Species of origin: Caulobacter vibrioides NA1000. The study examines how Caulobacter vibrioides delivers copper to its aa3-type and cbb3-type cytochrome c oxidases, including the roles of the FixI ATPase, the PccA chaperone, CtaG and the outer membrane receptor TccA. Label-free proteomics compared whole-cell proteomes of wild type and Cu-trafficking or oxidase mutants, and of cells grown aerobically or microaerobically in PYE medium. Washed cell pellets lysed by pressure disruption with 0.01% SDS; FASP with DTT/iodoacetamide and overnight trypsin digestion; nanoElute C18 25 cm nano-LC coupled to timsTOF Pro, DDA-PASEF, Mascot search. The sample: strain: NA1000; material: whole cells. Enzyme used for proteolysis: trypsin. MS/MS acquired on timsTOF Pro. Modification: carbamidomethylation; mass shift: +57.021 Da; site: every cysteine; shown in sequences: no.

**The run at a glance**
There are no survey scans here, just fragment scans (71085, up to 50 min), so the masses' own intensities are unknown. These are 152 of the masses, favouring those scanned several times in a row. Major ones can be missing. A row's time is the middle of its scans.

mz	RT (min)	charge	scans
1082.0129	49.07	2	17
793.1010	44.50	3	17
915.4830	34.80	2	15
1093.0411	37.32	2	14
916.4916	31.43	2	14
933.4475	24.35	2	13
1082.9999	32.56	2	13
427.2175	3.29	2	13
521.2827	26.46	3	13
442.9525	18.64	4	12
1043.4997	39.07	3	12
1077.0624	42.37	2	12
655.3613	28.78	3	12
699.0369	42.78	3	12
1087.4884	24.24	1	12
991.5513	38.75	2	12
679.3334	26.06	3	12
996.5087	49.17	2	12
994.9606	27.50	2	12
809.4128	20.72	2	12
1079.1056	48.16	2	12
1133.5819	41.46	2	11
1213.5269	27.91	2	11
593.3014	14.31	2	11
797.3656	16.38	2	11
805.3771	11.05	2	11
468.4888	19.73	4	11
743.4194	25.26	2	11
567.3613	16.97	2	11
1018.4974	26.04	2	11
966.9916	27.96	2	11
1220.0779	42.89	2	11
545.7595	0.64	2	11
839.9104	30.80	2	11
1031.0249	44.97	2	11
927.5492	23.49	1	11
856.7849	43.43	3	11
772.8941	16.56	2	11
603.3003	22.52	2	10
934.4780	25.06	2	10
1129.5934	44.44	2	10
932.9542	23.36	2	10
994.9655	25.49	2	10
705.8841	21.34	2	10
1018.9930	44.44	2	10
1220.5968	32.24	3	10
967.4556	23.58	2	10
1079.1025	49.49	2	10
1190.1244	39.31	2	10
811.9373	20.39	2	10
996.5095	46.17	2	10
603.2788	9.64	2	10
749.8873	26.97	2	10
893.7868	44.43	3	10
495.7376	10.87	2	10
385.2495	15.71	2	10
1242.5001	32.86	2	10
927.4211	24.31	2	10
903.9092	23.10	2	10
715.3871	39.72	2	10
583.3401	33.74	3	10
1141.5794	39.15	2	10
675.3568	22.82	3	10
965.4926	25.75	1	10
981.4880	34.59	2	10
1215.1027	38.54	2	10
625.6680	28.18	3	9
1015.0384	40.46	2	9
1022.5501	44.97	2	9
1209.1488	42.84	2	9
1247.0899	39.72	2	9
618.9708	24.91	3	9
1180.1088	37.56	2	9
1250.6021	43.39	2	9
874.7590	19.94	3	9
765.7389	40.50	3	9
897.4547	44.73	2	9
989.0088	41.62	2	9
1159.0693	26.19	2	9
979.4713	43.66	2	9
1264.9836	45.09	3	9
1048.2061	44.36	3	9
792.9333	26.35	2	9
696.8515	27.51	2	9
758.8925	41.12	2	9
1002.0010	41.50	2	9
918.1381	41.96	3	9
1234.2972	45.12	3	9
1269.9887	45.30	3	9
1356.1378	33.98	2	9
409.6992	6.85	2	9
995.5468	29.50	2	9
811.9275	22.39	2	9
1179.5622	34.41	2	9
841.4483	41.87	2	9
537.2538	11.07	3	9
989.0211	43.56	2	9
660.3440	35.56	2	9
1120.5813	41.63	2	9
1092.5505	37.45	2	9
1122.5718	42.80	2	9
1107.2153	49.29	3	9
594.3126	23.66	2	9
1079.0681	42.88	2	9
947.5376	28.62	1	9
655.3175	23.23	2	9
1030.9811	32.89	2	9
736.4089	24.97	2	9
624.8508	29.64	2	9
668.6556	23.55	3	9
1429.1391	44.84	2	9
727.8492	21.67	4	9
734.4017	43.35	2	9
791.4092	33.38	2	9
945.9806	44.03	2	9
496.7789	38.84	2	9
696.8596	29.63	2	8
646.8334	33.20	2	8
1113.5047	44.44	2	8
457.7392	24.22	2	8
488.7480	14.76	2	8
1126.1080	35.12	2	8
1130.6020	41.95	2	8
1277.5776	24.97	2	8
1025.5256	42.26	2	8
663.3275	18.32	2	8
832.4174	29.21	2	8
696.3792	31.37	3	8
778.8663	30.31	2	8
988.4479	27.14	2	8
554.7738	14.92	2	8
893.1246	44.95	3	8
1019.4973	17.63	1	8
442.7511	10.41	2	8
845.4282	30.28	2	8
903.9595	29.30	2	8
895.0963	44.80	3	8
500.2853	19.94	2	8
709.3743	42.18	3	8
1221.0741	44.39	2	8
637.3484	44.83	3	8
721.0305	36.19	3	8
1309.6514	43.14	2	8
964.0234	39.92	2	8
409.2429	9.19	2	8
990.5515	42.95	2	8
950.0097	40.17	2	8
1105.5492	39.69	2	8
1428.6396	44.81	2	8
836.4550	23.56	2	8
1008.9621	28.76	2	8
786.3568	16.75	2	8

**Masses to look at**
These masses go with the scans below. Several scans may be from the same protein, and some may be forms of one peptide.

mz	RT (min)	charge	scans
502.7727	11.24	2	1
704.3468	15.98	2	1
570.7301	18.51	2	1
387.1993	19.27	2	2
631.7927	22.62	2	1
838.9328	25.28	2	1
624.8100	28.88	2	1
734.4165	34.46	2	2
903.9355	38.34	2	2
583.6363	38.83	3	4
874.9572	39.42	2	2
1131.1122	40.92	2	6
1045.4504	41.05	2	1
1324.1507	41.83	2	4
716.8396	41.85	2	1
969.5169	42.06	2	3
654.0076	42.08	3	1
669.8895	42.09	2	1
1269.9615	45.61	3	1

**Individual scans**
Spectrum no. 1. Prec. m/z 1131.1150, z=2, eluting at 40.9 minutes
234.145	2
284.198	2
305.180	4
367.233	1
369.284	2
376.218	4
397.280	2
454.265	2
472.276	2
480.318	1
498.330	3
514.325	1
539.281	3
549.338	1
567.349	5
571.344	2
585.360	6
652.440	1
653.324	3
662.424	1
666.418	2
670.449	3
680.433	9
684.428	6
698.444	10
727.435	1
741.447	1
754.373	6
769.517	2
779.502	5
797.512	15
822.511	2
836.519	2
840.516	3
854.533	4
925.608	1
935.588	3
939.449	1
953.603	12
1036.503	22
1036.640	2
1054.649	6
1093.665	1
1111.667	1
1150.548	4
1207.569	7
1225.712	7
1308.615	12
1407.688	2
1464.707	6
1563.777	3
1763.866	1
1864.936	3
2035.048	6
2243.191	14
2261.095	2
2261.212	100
Marked peaks: 2261.212 parent, 1036.503 y10, 797.512 b8, 953.603 b10, 1308.615 y13, 698.444 b7, 680.433 b7-H2O, 1207.569 y12, 1225.712 b13, 1464.707 y15, 2035.048 y21, 1054.649 b11, 585.360 b6, 754.373 y7, 779.502 b8-H2O, 567.349 b6-H2O, 854.533 b9, 376.218 y4, 305.180 y3, 1150.548 y11, 1563.777 y16, 653.324 y6, 935.588 b10-H2O, 670.449 a7, 498.330 b5, 1864.936 y19, 539.281 y5, 836.519 b9-H2O, 369.284 a4, 397.280 b4, 1407.688 y14, 234.145 y2, 769.517 a8, 284.198 b3, 1036.640 b11-H2O, 1111.667 b12, 480.318 b5-H2O, 1093.665 b12-H2O, 925.608 a10, 939.449 y9
Peptide: IIGITSIVGVTGNPGQTNYAASK [99%]
From: 3-oxoacyl-[acyl-carrier-protein] reductase (CCNA_01747, A0A0H3C8Q3)

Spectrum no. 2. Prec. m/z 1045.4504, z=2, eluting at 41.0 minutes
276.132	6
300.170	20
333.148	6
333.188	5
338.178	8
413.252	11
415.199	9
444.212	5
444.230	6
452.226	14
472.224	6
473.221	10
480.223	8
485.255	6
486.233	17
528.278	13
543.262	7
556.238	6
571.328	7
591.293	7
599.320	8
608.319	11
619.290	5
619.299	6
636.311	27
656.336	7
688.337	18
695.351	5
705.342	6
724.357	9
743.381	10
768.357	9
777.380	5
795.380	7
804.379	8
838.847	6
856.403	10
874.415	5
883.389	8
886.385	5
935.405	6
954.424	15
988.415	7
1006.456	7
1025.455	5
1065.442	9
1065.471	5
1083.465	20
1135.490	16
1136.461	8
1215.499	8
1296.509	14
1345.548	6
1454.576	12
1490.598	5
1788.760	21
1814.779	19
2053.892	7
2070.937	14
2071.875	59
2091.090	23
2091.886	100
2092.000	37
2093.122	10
Marked peaks: 636.311 b6, 1814.779 y16, 954.424 b9, 452.226 a4, 1296.509 y10, 1454.576 y12, 608.319 a6, 1065.442 y8, 338.178 y2, 804.379 y6, 480.223 b4, 1136.461 y9, 485.255 y3, 705.342 b7-H2O, 276.132 b2, 619.290 b6-NH3, 1025.455 b10
Peptide: FQGFGVSACATCDGFFYR [99%]
From: Thioredoxin reductase (CCNA_02964, A0A0H3CAF0)

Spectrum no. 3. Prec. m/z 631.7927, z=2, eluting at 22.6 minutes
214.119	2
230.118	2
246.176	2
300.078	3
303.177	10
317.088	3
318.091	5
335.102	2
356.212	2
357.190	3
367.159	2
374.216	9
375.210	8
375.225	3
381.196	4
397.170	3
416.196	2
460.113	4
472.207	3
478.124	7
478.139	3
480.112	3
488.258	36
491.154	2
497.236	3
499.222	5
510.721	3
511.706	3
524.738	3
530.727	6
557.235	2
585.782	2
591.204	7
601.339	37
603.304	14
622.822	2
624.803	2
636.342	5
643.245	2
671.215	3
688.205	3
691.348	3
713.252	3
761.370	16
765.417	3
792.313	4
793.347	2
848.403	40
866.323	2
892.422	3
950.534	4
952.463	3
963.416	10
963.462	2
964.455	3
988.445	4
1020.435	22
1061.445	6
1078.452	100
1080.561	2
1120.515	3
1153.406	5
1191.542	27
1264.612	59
Marked peaks: no assignments
Peptide: not identified

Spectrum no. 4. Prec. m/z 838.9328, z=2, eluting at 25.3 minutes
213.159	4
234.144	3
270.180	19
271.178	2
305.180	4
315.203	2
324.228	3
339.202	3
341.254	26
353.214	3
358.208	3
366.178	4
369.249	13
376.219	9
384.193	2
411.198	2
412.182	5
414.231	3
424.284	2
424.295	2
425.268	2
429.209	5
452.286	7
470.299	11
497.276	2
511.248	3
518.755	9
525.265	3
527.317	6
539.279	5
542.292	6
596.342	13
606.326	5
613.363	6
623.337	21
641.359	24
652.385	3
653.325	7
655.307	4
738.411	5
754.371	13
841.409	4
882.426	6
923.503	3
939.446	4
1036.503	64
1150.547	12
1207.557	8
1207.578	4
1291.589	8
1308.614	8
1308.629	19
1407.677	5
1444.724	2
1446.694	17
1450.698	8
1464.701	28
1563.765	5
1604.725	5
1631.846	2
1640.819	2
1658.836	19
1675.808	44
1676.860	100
Compared with scan 1, this peptide measures about 584.36 Da lighter. The peaks in common include that scan's y9, y10, y11, y12, y13, y14, y15 and y16. Moved by the same mass: scan 1's b13 to 641.359 (b7 here).
Marked peaks: 1676.860 parent, 1036.503 y10, 1464.701 y15, 341.254 a4, 641.359 b7, 270.180 b3, 1446.694 y15-H2O, 754.371 y7, 369.249 b4, 1150.547 y11, 470.299 b5, 518.755 y10++, 376.219 y4, 1291.589 y13-NH3, 1308.614 y13, 452.286 b5-H2O, 653.325 y6, 527.317 b6, 613.363 a7, 882.426 y8, 1407.677 y14, 738.411 b8, 1563.765 y16, 539.279 y5, 305.180 y3, 213.159 b2, 939.446 y9, 1207.578 y12, 234.144 y2, 358.208 y4-H2O
Peptide: IVGVTGNPGQTNYAASK [99%]
From: 3-oxoacyl-[acyl-carrier-protein] reductase (CCNA_01747, A0A0H3C8Q3)

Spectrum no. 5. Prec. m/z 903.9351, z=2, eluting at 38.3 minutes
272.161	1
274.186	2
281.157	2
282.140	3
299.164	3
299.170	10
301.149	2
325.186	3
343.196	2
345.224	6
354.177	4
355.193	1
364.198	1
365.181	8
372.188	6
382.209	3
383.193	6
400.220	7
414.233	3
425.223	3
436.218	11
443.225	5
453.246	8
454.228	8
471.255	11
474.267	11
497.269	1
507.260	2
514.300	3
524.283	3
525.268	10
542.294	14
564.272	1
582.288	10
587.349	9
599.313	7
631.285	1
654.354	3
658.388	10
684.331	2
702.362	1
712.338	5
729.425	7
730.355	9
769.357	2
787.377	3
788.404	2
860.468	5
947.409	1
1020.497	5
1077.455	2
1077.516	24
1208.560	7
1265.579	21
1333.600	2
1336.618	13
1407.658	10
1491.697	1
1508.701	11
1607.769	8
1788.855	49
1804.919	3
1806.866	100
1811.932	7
Marked peaks: 1806.866 parent, 1077.516 y10, 1265.579 y12, 542.294 b6, 1336.618 y13, 1508.701 y15, 474.267 y4, 471.255 b5, 658.388 y6, 525.268 b6-NH3, 582.288 b7-NH3, 299.170 b3, 1407.658 y14, 730.355 b8, 587.349 y5, 1607.769 y16, 454.228 b5-NH3, 453.246 b5-H2O, 729.425 y7, 599.313 b7, 400.220 b4, 1208.560 y11, 383.193 b4-NH3, 345.224 y3, 860.468 y8, 712.338 b8-H2O, 1020.497 y9, 787.377 b9, 524.283 b6-H2O, 382.209 b4-H2O, 514.300 a6, 274.186 y2, 343.196 int AVTA, 281.157 b3-H2O, 301.149 int TAAG, 1333.600 b14, 702.362 a8, 947.409 b10, 272.161 int AVT
Peptide: QAVTAAGMGCMAALEAVR [99%]
From: Thioredoxin reductase (CCNA_02964, A0A0H3CAF0)

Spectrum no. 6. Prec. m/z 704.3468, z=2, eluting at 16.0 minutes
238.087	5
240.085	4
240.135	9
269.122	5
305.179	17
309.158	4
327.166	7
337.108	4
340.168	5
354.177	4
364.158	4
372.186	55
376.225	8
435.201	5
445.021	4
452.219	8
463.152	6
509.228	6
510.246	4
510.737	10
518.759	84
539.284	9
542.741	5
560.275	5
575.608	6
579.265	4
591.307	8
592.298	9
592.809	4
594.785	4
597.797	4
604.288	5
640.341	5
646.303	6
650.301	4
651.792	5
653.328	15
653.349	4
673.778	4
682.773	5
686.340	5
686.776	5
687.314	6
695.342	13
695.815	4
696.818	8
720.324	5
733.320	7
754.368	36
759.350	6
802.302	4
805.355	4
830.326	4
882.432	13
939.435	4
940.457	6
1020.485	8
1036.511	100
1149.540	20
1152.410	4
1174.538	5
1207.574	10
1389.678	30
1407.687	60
Against scan 4, this peptide measures about 269.17 Da lighter. Recurring here: scan 4's y5, y6, y7, y8, y9, y10, y10++ and y12. Shifted by that mass: that scan's b7 to 372.186 (b4 here).
Marked peaks: 1036.511 y10, 518.759 y10++, 1407.687 parent, 372.186 b4, 754.368 y7, 305.179 y3, 653.328 y6, 695.342 parent-H2O++, 882.432 y8, 1207.574 y12, 539.284 y5, 240.135 b3-H2O, 376.225 y4, 452.219 b5-NH3, 509.228 b6-NH3, 646.303 y13-NH3++, 604.288 y12++, 1174.538 b12, 510.246 y10-NH3++, 354.177 b4-H2O, 939.435 y9
Peptide: VTGNPGQTNYAASK [99%]
From: 3-oxoacyl-[acyl-carrier-protein] reductase (CCNA_01747, A0A0H3C8Q3)

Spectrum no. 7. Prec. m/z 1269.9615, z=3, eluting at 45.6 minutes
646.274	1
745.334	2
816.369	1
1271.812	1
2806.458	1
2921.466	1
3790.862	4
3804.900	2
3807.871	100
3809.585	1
Marked peaks: 3807.871 parent, 745.334 b7, 2921.466 y29, 646.274 b6, 816.369 b8, 2806.458 y28
Peptide: TGETQEVAADGVFIAIGHAPSSELFAGQLETGSGGYLK [60%]; alternatively something unlisted [40%]
From: Thioredoxin reductase (CCNA_02964, A0A0H3CAF0), if the peptide is right

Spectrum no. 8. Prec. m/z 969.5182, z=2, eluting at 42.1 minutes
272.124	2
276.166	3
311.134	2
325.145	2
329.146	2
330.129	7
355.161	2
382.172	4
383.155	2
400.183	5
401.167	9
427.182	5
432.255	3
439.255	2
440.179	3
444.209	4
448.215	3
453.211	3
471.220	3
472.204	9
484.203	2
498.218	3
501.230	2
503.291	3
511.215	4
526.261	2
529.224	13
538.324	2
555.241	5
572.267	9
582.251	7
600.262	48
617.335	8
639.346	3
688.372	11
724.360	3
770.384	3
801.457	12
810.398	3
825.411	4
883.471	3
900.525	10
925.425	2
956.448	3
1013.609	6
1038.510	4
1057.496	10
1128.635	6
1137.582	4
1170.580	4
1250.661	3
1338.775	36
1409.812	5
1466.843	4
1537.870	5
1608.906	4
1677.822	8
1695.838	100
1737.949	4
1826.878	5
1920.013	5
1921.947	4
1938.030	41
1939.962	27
Marked peaks: 600.262 b7, 1938.030 parent, 1338.775 y13, 529.224 b6, 801.457 y8, 688.372 y7, 900.525 y9, 572.267 a7, 401.167 b4, 472.204 b5, 617.335 y6, 582.251 b7-H2O, 330.129 b3, 1013.609 y10, 1128.635 y11, 1409.812 y14, 1537.870 y16, 1608.906 y17, 1038.510 b11, 511.215 b6-H2O, 1466.843 y15, 1137.582 b12, 444.209 a5, 1737.949 y18, 432.255 y4, 810.398 b9, 503.291 y5, 1250.661 b13, 276.166 y2, 329.146 int EAAG, 925.425 b10, 538.324 int PLDIV, 501.230 a6, 439.255 int PLDI, 383.155 b4-H2O, 272.124 int EAA
Peptide: AEEAAGAPLDIVIANAGVTR [99%]
From: 3-oxoacyl-[acyl-carrier-protein] reductase (CCNA_01747, A0A0H3C8Q3)
Likely also present: LMPNGGSLITMTYLGSER (2+), giving 448.215 y4, 724.360 y6, 770.384 b8, 825.411 y7, 883.471 b9, 956.448 y8, 1057.496 y9, 1170.580 y10, 1695.838 y16, 1826.878 y17

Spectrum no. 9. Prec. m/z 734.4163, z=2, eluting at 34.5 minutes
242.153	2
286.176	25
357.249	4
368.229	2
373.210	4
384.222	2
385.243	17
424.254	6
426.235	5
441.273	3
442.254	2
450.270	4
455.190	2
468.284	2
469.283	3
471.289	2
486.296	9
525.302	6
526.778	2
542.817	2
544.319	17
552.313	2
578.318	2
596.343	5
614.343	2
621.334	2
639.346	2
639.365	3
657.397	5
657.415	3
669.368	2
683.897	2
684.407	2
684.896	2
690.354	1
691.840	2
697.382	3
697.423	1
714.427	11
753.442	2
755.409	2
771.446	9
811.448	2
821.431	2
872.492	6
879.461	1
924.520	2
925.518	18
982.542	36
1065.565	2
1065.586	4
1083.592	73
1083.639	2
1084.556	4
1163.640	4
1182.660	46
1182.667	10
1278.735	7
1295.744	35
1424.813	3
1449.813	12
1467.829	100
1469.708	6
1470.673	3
Marked peaks: 1467.829 parent, 1083.592 y13, 1182.660 y14, 982.542 y12, 1295.744 y15, 286.176 b3, 925.518 y11, 385.243 b4, 544.319 y6, 714.427 y8, 486.296 b5, 771.446 y9, 1278.735 y15-NH3, 525.302 b6-H2O, 596.343 b7-H2O, 657.397 y7, 1065.586 y13-H2O, 357.249 a4, 639.365 y15-H2O++, 697.382 b8, 468.284 b5-H2O, 683.897 y16++, 614.343 b7, 924.520 b11
Peptide: TALVTGAT(-18.01)GGIGGAIAR [80%]; alternatively something unlisted [20%]
From: 3-oxoacyl-[acyl-carrier-protein] reductase (CCNA_01747, A0A0H3C8Q3), if the peptide is right

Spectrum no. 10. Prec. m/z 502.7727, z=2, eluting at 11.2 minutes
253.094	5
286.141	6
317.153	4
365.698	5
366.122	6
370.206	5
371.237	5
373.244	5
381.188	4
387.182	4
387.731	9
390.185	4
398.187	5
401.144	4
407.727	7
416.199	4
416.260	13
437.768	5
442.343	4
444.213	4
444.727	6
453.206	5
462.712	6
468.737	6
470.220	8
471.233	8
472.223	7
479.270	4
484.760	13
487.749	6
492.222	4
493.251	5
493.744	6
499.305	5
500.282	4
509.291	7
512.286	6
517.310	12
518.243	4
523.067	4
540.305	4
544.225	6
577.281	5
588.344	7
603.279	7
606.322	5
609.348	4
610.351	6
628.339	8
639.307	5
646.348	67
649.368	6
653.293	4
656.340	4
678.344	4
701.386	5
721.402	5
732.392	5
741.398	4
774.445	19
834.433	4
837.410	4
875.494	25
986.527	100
Marked peaks: 646.348 y5, 875.494 y7, 774.445 y6, 416.260 y3, 517.310 y4, 387.731 y6++, 470.220 b4-H2O, 628.339 y5-H2O, 286.141 b5-H2O++, 499.305 y4-H2O, 500.282 y4-NH3
Peptide: ETKETQIR [99%]
From: Imidazoleglycerol-phosphate dehydratase (hisB, B8GW12)

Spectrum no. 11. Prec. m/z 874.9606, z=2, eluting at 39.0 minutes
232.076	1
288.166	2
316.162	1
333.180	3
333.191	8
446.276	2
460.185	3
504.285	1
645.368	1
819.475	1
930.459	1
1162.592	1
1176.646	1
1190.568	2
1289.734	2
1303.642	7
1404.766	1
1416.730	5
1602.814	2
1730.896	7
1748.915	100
Marked peaks: 1748.915 parent, 333.191 y2, 1303.642 b11, 1416.730 b12, 460.185 b4, 1289.734 y10, 446.276 y3, 1190.568 b10, 1602.814 b13, 316.162 y2-NH3, 232.076 b2, 930.459 b8, 819.475 y6, 645.368 y10++, 1404.766 y11, 1176.646 y9
Peptide: CAIDLSNRPYLIWK [99%]
From: Imidazoleglycerol-phosphate dehydratase (hisB, B8GW12)

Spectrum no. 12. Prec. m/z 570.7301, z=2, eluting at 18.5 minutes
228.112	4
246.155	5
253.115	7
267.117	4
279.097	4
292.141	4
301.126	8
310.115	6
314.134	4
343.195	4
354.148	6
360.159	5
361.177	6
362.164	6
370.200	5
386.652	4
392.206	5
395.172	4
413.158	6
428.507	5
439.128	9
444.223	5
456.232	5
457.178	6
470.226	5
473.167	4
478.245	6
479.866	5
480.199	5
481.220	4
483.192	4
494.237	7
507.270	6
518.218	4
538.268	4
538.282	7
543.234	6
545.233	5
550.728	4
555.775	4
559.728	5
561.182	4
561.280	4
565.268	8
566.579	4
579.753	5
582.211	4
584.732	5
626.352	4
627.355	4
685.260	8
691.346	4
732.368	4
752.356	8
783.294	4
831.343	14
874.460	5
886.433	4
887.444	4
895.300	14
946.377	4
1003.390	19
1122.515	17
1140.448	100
Marked peaks: 1140.448 parent, 1003.390 y8, 895.300 b7, 831.343 y6, 361.177 y3, 310.115 b3, 457.178 b4, 246.155 y2, 946.377 y7
Peptide: HGDFCYDAR [99%]
From: PF03932 family protein CutC (cutC, B8GZC1)

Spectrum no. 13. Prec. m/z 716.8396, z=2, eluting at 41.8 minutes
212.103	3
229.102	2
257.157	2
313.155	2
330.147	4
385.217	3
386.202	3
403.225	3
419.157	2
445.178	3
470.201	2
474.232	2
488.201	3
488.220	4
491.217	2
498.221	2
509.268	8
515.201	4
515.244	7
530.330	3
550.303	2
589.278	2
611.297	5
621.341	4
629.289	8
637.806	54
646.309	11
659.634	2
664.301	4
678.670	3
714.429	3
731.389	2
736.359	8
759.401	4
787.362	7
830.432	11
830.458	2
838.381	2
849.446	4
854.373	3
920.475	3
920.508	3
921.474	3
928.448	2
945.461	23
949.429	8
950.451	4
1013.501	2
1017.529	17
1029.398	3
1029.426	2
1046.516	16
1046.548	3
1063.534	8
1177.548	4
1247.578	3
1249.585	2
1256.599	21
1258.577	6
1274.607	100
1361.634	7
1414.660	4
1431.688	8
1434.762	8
Marked peaks: 1274.607 y11, 637.806 y11++, 945.461 y8, 1256.599 y11-H2O, 1046.516 y9, 830.432 y7, 646.309 y5, 629.289 y5-NH3, 1361.634 y12, 787.362 b8, 515.244 y4-NH3, 1177.548 y10, 759.401 y6, 488.220 b5, 330.147 int PMT, 403.225 y3, 386.202 y3-NH3, 385.217 y3-H2O, 229.102 int PM, 589.278 y10++, 928.448 y8-NH3, 470.201 b5-H2O, 419.157 int MTDA
Peptide: ASPMTDALNEQQK [99%]
From: 3-oxoacyl-[acyl-carrier-protein] reductase (CCNA_01747, A0A0H3C8Q3)

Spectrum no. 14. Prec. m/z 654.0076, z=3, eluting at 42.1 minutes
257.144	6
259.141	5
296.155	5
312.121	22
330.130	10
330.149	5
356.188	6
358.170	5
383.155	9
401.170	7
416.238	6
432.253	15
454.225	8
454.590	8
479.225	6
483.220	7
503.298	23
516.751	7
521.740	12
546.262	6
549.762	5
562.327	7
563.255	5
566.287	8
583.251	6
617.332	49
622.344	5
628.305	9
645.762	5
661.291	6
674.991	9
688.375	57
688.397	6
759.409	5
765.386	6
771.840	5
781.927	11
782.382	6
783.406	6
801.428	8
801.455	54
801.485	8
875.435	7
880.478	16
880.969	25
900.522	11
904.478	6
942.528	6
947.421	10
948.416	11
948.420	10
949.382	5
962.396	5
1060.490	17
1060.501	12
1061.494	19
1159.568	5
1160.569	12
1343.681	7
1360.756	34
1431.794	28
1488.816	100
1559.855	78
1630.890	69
Compared with scan 8, this peptide measures about 21.98 Da heavier. The peaks in common include that scan's b3, b4, y4, y5, y6, y7, y8 and y9. Moved by the same mass: that scan's b10 to 947.421, b11 to 1060.490, b12 to 1159.568, y13 to 1360.756, y14 to 1431.794.
Marked peaks: 1488.816 y15, 1559.855 y16, 1630.890 y17, 688.375 y7, 801.455 y8, 617.332 y6, 1360.756 y13, 1431.794 y14, 503.298 y5, 312.121 b3-H2O, 1061.494 b11 isotope, 1060.490 b11, 880.478 y18++, 432.253 y4, 948.416 b10 isotope, 900.522 y9, 330.130 b3, 948.420 b10 isotope, 947.421 b10, 383.155 b4-H2O, 401.170 b4, 1343.681 b14, 259.141 y2-NH3, 1159.568 b12
Peptide: AEEAAGAPLDIVIANAGVTR + a sodium ion in place of a proton (+21.982 Da) (site open) [90%]
From: 3-oxoacyl-[acyl-carrier-protein] reductase (CCNA_01747, A0A0H3C8Q3)

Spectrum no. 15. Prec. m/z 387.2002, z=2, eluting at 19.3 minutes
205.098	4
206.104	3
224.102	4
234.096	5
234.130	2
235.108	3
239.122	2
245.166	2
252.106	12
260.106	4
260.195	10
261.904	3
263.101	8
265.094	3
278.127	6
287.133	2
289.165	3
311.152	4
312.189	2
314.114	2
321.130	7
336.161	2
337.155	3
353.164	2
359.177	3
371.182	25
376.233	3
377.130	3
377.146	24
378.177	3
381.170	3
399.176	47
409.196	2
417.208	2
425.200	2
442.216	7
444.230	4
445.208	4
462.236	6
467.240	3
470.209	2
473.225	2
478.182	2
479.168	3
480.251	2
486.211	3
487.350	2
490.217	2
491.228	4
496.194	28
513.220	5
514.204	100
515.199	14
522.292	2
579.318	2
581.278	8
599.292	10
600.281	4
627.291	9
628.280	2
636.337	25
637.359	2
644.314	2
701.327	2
Marked peaks: 514.204 b5, 399.176 b4, 496.194 b5-H2O, 636.337 y6, 371.182 a4, 377.146 int GGFD, 252.106 b3, 599.292 a6, 260.195 y2, 627.291 b6, 263.101 int FD, 234.096 b3-H2O, 205.098 int GF, 381.170 b4-H2O, 235.108 int FD-CO, 486.211 a5, 522.292 y4, 579.318 y5
Peptide: HGGFDLK [99%]
From: Imidazoleglycerol-phosphate dehydratase (hisB, B8GW12)

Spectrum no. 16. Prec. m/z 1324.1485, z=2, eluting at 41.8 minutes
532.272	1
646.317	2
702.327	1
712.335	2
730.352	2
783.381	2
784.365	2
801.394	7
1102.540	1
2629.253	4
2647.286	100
Marked peaks: 2647.286 parent, 801.394 b8, 730.352 b7, 783.381 b8-H2O, 646.317 y5, 784.365 b8-NH3, 1102.540 b11, 532.272 y4
Peptide: GVTVNCVAPGFIASPMTDALNEQQK [60%]; alternatively something unlisted [40%]
From: 3-oxoacyl-[acyl-carrier-protein] reductase (CCNA_01747, A0A0H3C8Q3), if the peptide is right

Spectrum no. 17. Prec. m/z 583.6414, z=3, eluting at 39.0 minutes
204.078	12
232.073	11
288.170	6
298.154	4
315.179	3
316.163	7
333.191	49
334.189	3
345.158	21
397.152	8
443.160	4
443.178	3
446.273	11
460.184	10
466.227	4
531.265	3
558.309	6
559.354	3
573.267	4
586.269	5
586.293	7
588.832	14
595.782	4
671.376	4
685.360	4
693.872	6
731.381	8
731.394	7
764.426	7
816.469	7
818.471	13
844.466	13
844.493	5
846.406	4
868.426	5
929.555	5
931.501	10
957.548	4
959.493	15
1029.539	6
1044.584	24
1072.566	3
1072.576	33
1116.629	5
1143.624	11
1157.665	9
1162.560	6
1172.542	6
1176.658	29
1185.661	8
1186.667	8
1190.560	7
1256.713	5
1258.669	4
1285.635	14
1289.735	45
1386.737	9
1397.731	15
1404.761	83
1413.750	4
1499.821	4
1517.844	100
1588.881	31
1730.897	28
The same neutral mass as scan 11, in a different charge state and at about the same time. Recurring here: scan 11's b2, b4, b10, y2, y3, y9, y10 and y11.
Marked peaks: 1517.844 y12, 1404.761 y11, 333.191 y2, 1289.735 y10, 1588.881 y13, 1176.658 y9, 345.158 b3, 588.832 y9++, 1285.635 b11-H2O, 204.078 a2, 446.273 y3, 232.073 b2, 460.184 b4, 1386.737 y11-H2O, 316.163 y2-NH3, 1190.560 b10, 693.872 y11-H2O++, 1172.542 b10-H2O, 1162.560 a10, 1499.821 y12-H2O, 573.267 b5, 595.782 b10++, 559.354 y4, 315.179 y2-H2O, 531.265 int NRPY
Peptide: CAIDLSNRPYLIWK [99%]
From: Imidazoleglycerol-phosphate dehydratase (hisB, B8GW12)

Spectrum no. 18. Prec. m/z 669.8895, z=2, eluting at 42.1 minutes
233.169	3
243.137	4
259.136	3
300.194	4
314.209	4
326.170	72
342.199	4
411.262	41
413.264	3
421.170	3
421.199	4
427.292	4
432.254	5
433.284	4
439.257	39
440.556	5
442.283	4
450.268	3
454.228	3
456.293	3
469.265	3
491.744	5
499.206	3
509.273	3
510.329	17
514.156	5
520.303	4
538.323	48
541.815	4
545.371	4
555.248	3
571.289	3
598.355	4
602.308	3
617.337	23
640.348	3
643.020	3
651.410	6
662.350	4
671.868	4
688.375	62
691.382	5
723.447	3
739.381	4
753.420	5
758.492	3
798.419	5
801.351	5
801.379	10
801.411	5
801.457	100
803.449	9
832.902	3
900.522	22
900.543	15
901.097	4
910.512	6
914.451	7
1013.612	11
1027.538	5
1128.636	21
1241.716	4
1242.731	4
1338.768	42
Compared with scan 8, the neutral mass is about 599.26 Da lighter. Recurring here: that scan's y4, y6, y7, y8, y9, y10 and y11. Shifted by that mass: scan 8's b10 to 326.170 (b3 here), b11 to 439.257 (b4 here), b12 to 538.323 (b5 here), b13 to 651.410 (b6 here).
Marked peaks: 801.457 y8, 326.170 b3, 688.375 y7, 538.323 b5, 1338.768 parent, 411.262 a4, 439.257 b4, 617.337 y6, 900.522 y9, 1128.636 y11, 510.329 a5, 1013.612 y10, 651.410 b6, 432.254 y4, 342.199 int LDI, 1241.716 y12, 259.136 y2-NH3
Peptide: PLDIVIANAGVTR [99%]
From: 3-oxoacyl-[acyl-carrier-protein] reductase (CCNA_01747, A0A0H3C8Q3)

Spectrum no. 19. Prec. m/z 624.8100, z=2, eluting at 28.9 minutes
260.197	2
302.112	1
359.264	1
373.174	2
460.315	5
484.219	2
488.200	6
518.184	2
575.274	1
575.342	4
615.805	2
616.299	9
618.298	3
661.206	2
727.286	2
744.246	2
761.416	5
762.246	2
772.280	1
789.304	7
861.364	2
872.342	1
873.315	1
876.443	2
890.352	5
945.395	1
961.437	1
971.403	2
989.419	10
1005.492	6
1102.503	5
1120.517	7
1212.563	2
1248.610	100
Marked peaks: 1248.610 parent, 989.419 b8, 616.299 parent-NH3++, 789.304 b6, 1120.517 y9, 1005.492 y8, 488.200 b4, 460.315 y4, 761.416 y6, 890.352 b7, 1102.503 b9, 575.342 y5, 615.805 parent-H2O++, 971.403 b8-H2O, 876.443 y7, 373.174 b3, 260.197 y2, 872.342 b7-H2O, 873.315 b7-NH3, 302.112 int DW, 772.280 b6-NH3, 359.264 y3
Peptide: KDEDWDTVIK [99%]
From: 3-oxoacyl-[acyl-carrier-protein] reductase (CCNA_01747, A0A0H3C8Q3)

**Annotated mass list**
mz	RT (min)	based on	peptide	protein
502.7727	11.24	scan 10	ETKETQIR	hisB
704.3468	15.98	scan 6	VTGNPGQTNYAASK	3-oxoacyl-[acyl-carrier-protein] reductase (A0A0H3C8Q3)
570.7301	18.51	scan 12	HGDFCYDAR	cutC
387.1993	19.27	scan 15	HGGFDLK	hisB
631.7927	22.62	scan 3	no label	-
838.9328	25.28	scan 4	IVGVTGNPGQTNYAASK	3-oxoacyl-[acyl-carrier-protein] reductase (A0A0H3C8Q3)
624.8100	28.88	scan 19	KDEDWDTVIK	3-oxoacyl-[acyl-carrier-protein] reductase (A0A0H3C8Q3)
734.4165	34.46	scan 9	TALVTGAT(-18.01)GGIGGAIAR (uncertain)	3-oxoacyl-[acyl-carrier-protein] reductase (A0A0H3C8Q3), if the peptide is right
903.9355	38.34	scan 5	QAVTAAGMGCMAALEAVR	Thioredoxin reductase (A0A0H3CAF0)
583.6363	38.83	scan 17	CAIDLSNRPYLIWK	hisB
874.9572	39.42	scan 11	CAIDLSNRPYLIWK	hisB
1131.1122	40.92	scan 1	IIGITSIVGVTGNPGQTNYAASK	3-oxoacyl-[acyl-carrier-protein] reductase (A0A0H3C8Q3)
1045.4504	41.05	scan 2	FQGFGVSACATCDGFFYR	Thioredoxin reductase (A0A0H3CAF0)
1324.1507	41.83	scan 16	GVTVNCVAPGFIASPMTDALNEQQK (uncertain)	3-oxoacyl-[acyl-carrier-protein] reductase (A0A0H3C8Q3), if the peptide is right
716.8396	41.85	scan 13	ASPMTDALNEQQK	3-oxoacyl-[acyl-carrier-protein] reductase (A0A0H3C8Q3)
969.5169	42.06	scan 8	AEEAAGAPLDIVIANAGVTR	3-oxoacyl-[acyl-carrier-protein] reductase (A0A0H3C8Q3)
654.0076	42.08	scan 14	AEEAAGAPLDIVIANAGVTR with a sodium ion in place of a proton (+21.982 Da); the site is not settled	3-oxoacyl-[acyl-carrier-protein] reductase (A0A0H3C8Q3)
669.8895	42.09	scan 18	PLDIVIANAGVTR	3-oxoacyl-[acyl-carrier-protein] reductase (A0A0H3C8Q3)
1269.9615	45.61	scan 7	TGETQEVAADGVFIAIGHAPSSELFAGQLETGSGGYLK (uncertain)	Thioredoxin reductase (A0A0H3CAF0), if the peptide is right

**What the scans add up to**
- Scans 1, 4, 6, 8, 13, 14, 18 and 19: 7 peptides of 3-oxoacyl-[acyl-carrier-protein] reductase (CCNA_01747, A0A0H3C8Q3). These scans cover residues 74-93, 101-110, 135-157 and 187-199 of its 246 residues. Scans 9 and 16 may belong here too.
- Scans 2 and 5: 2 peptides of Thioredoxin reductase (CCNA_02964, A0A0H3CAF0). These scans cover residues 131-148 and 293-310 of its 335 residues. Scan 7 may belong here too.
- Scans 10, 11, 15 and 17: 3 peptides of Imidazoleglycerol-phosphate dehydratase (hisB, B8GW12). These scans cover residues 10-17, 47-53 and 106-119 of its 196 residues.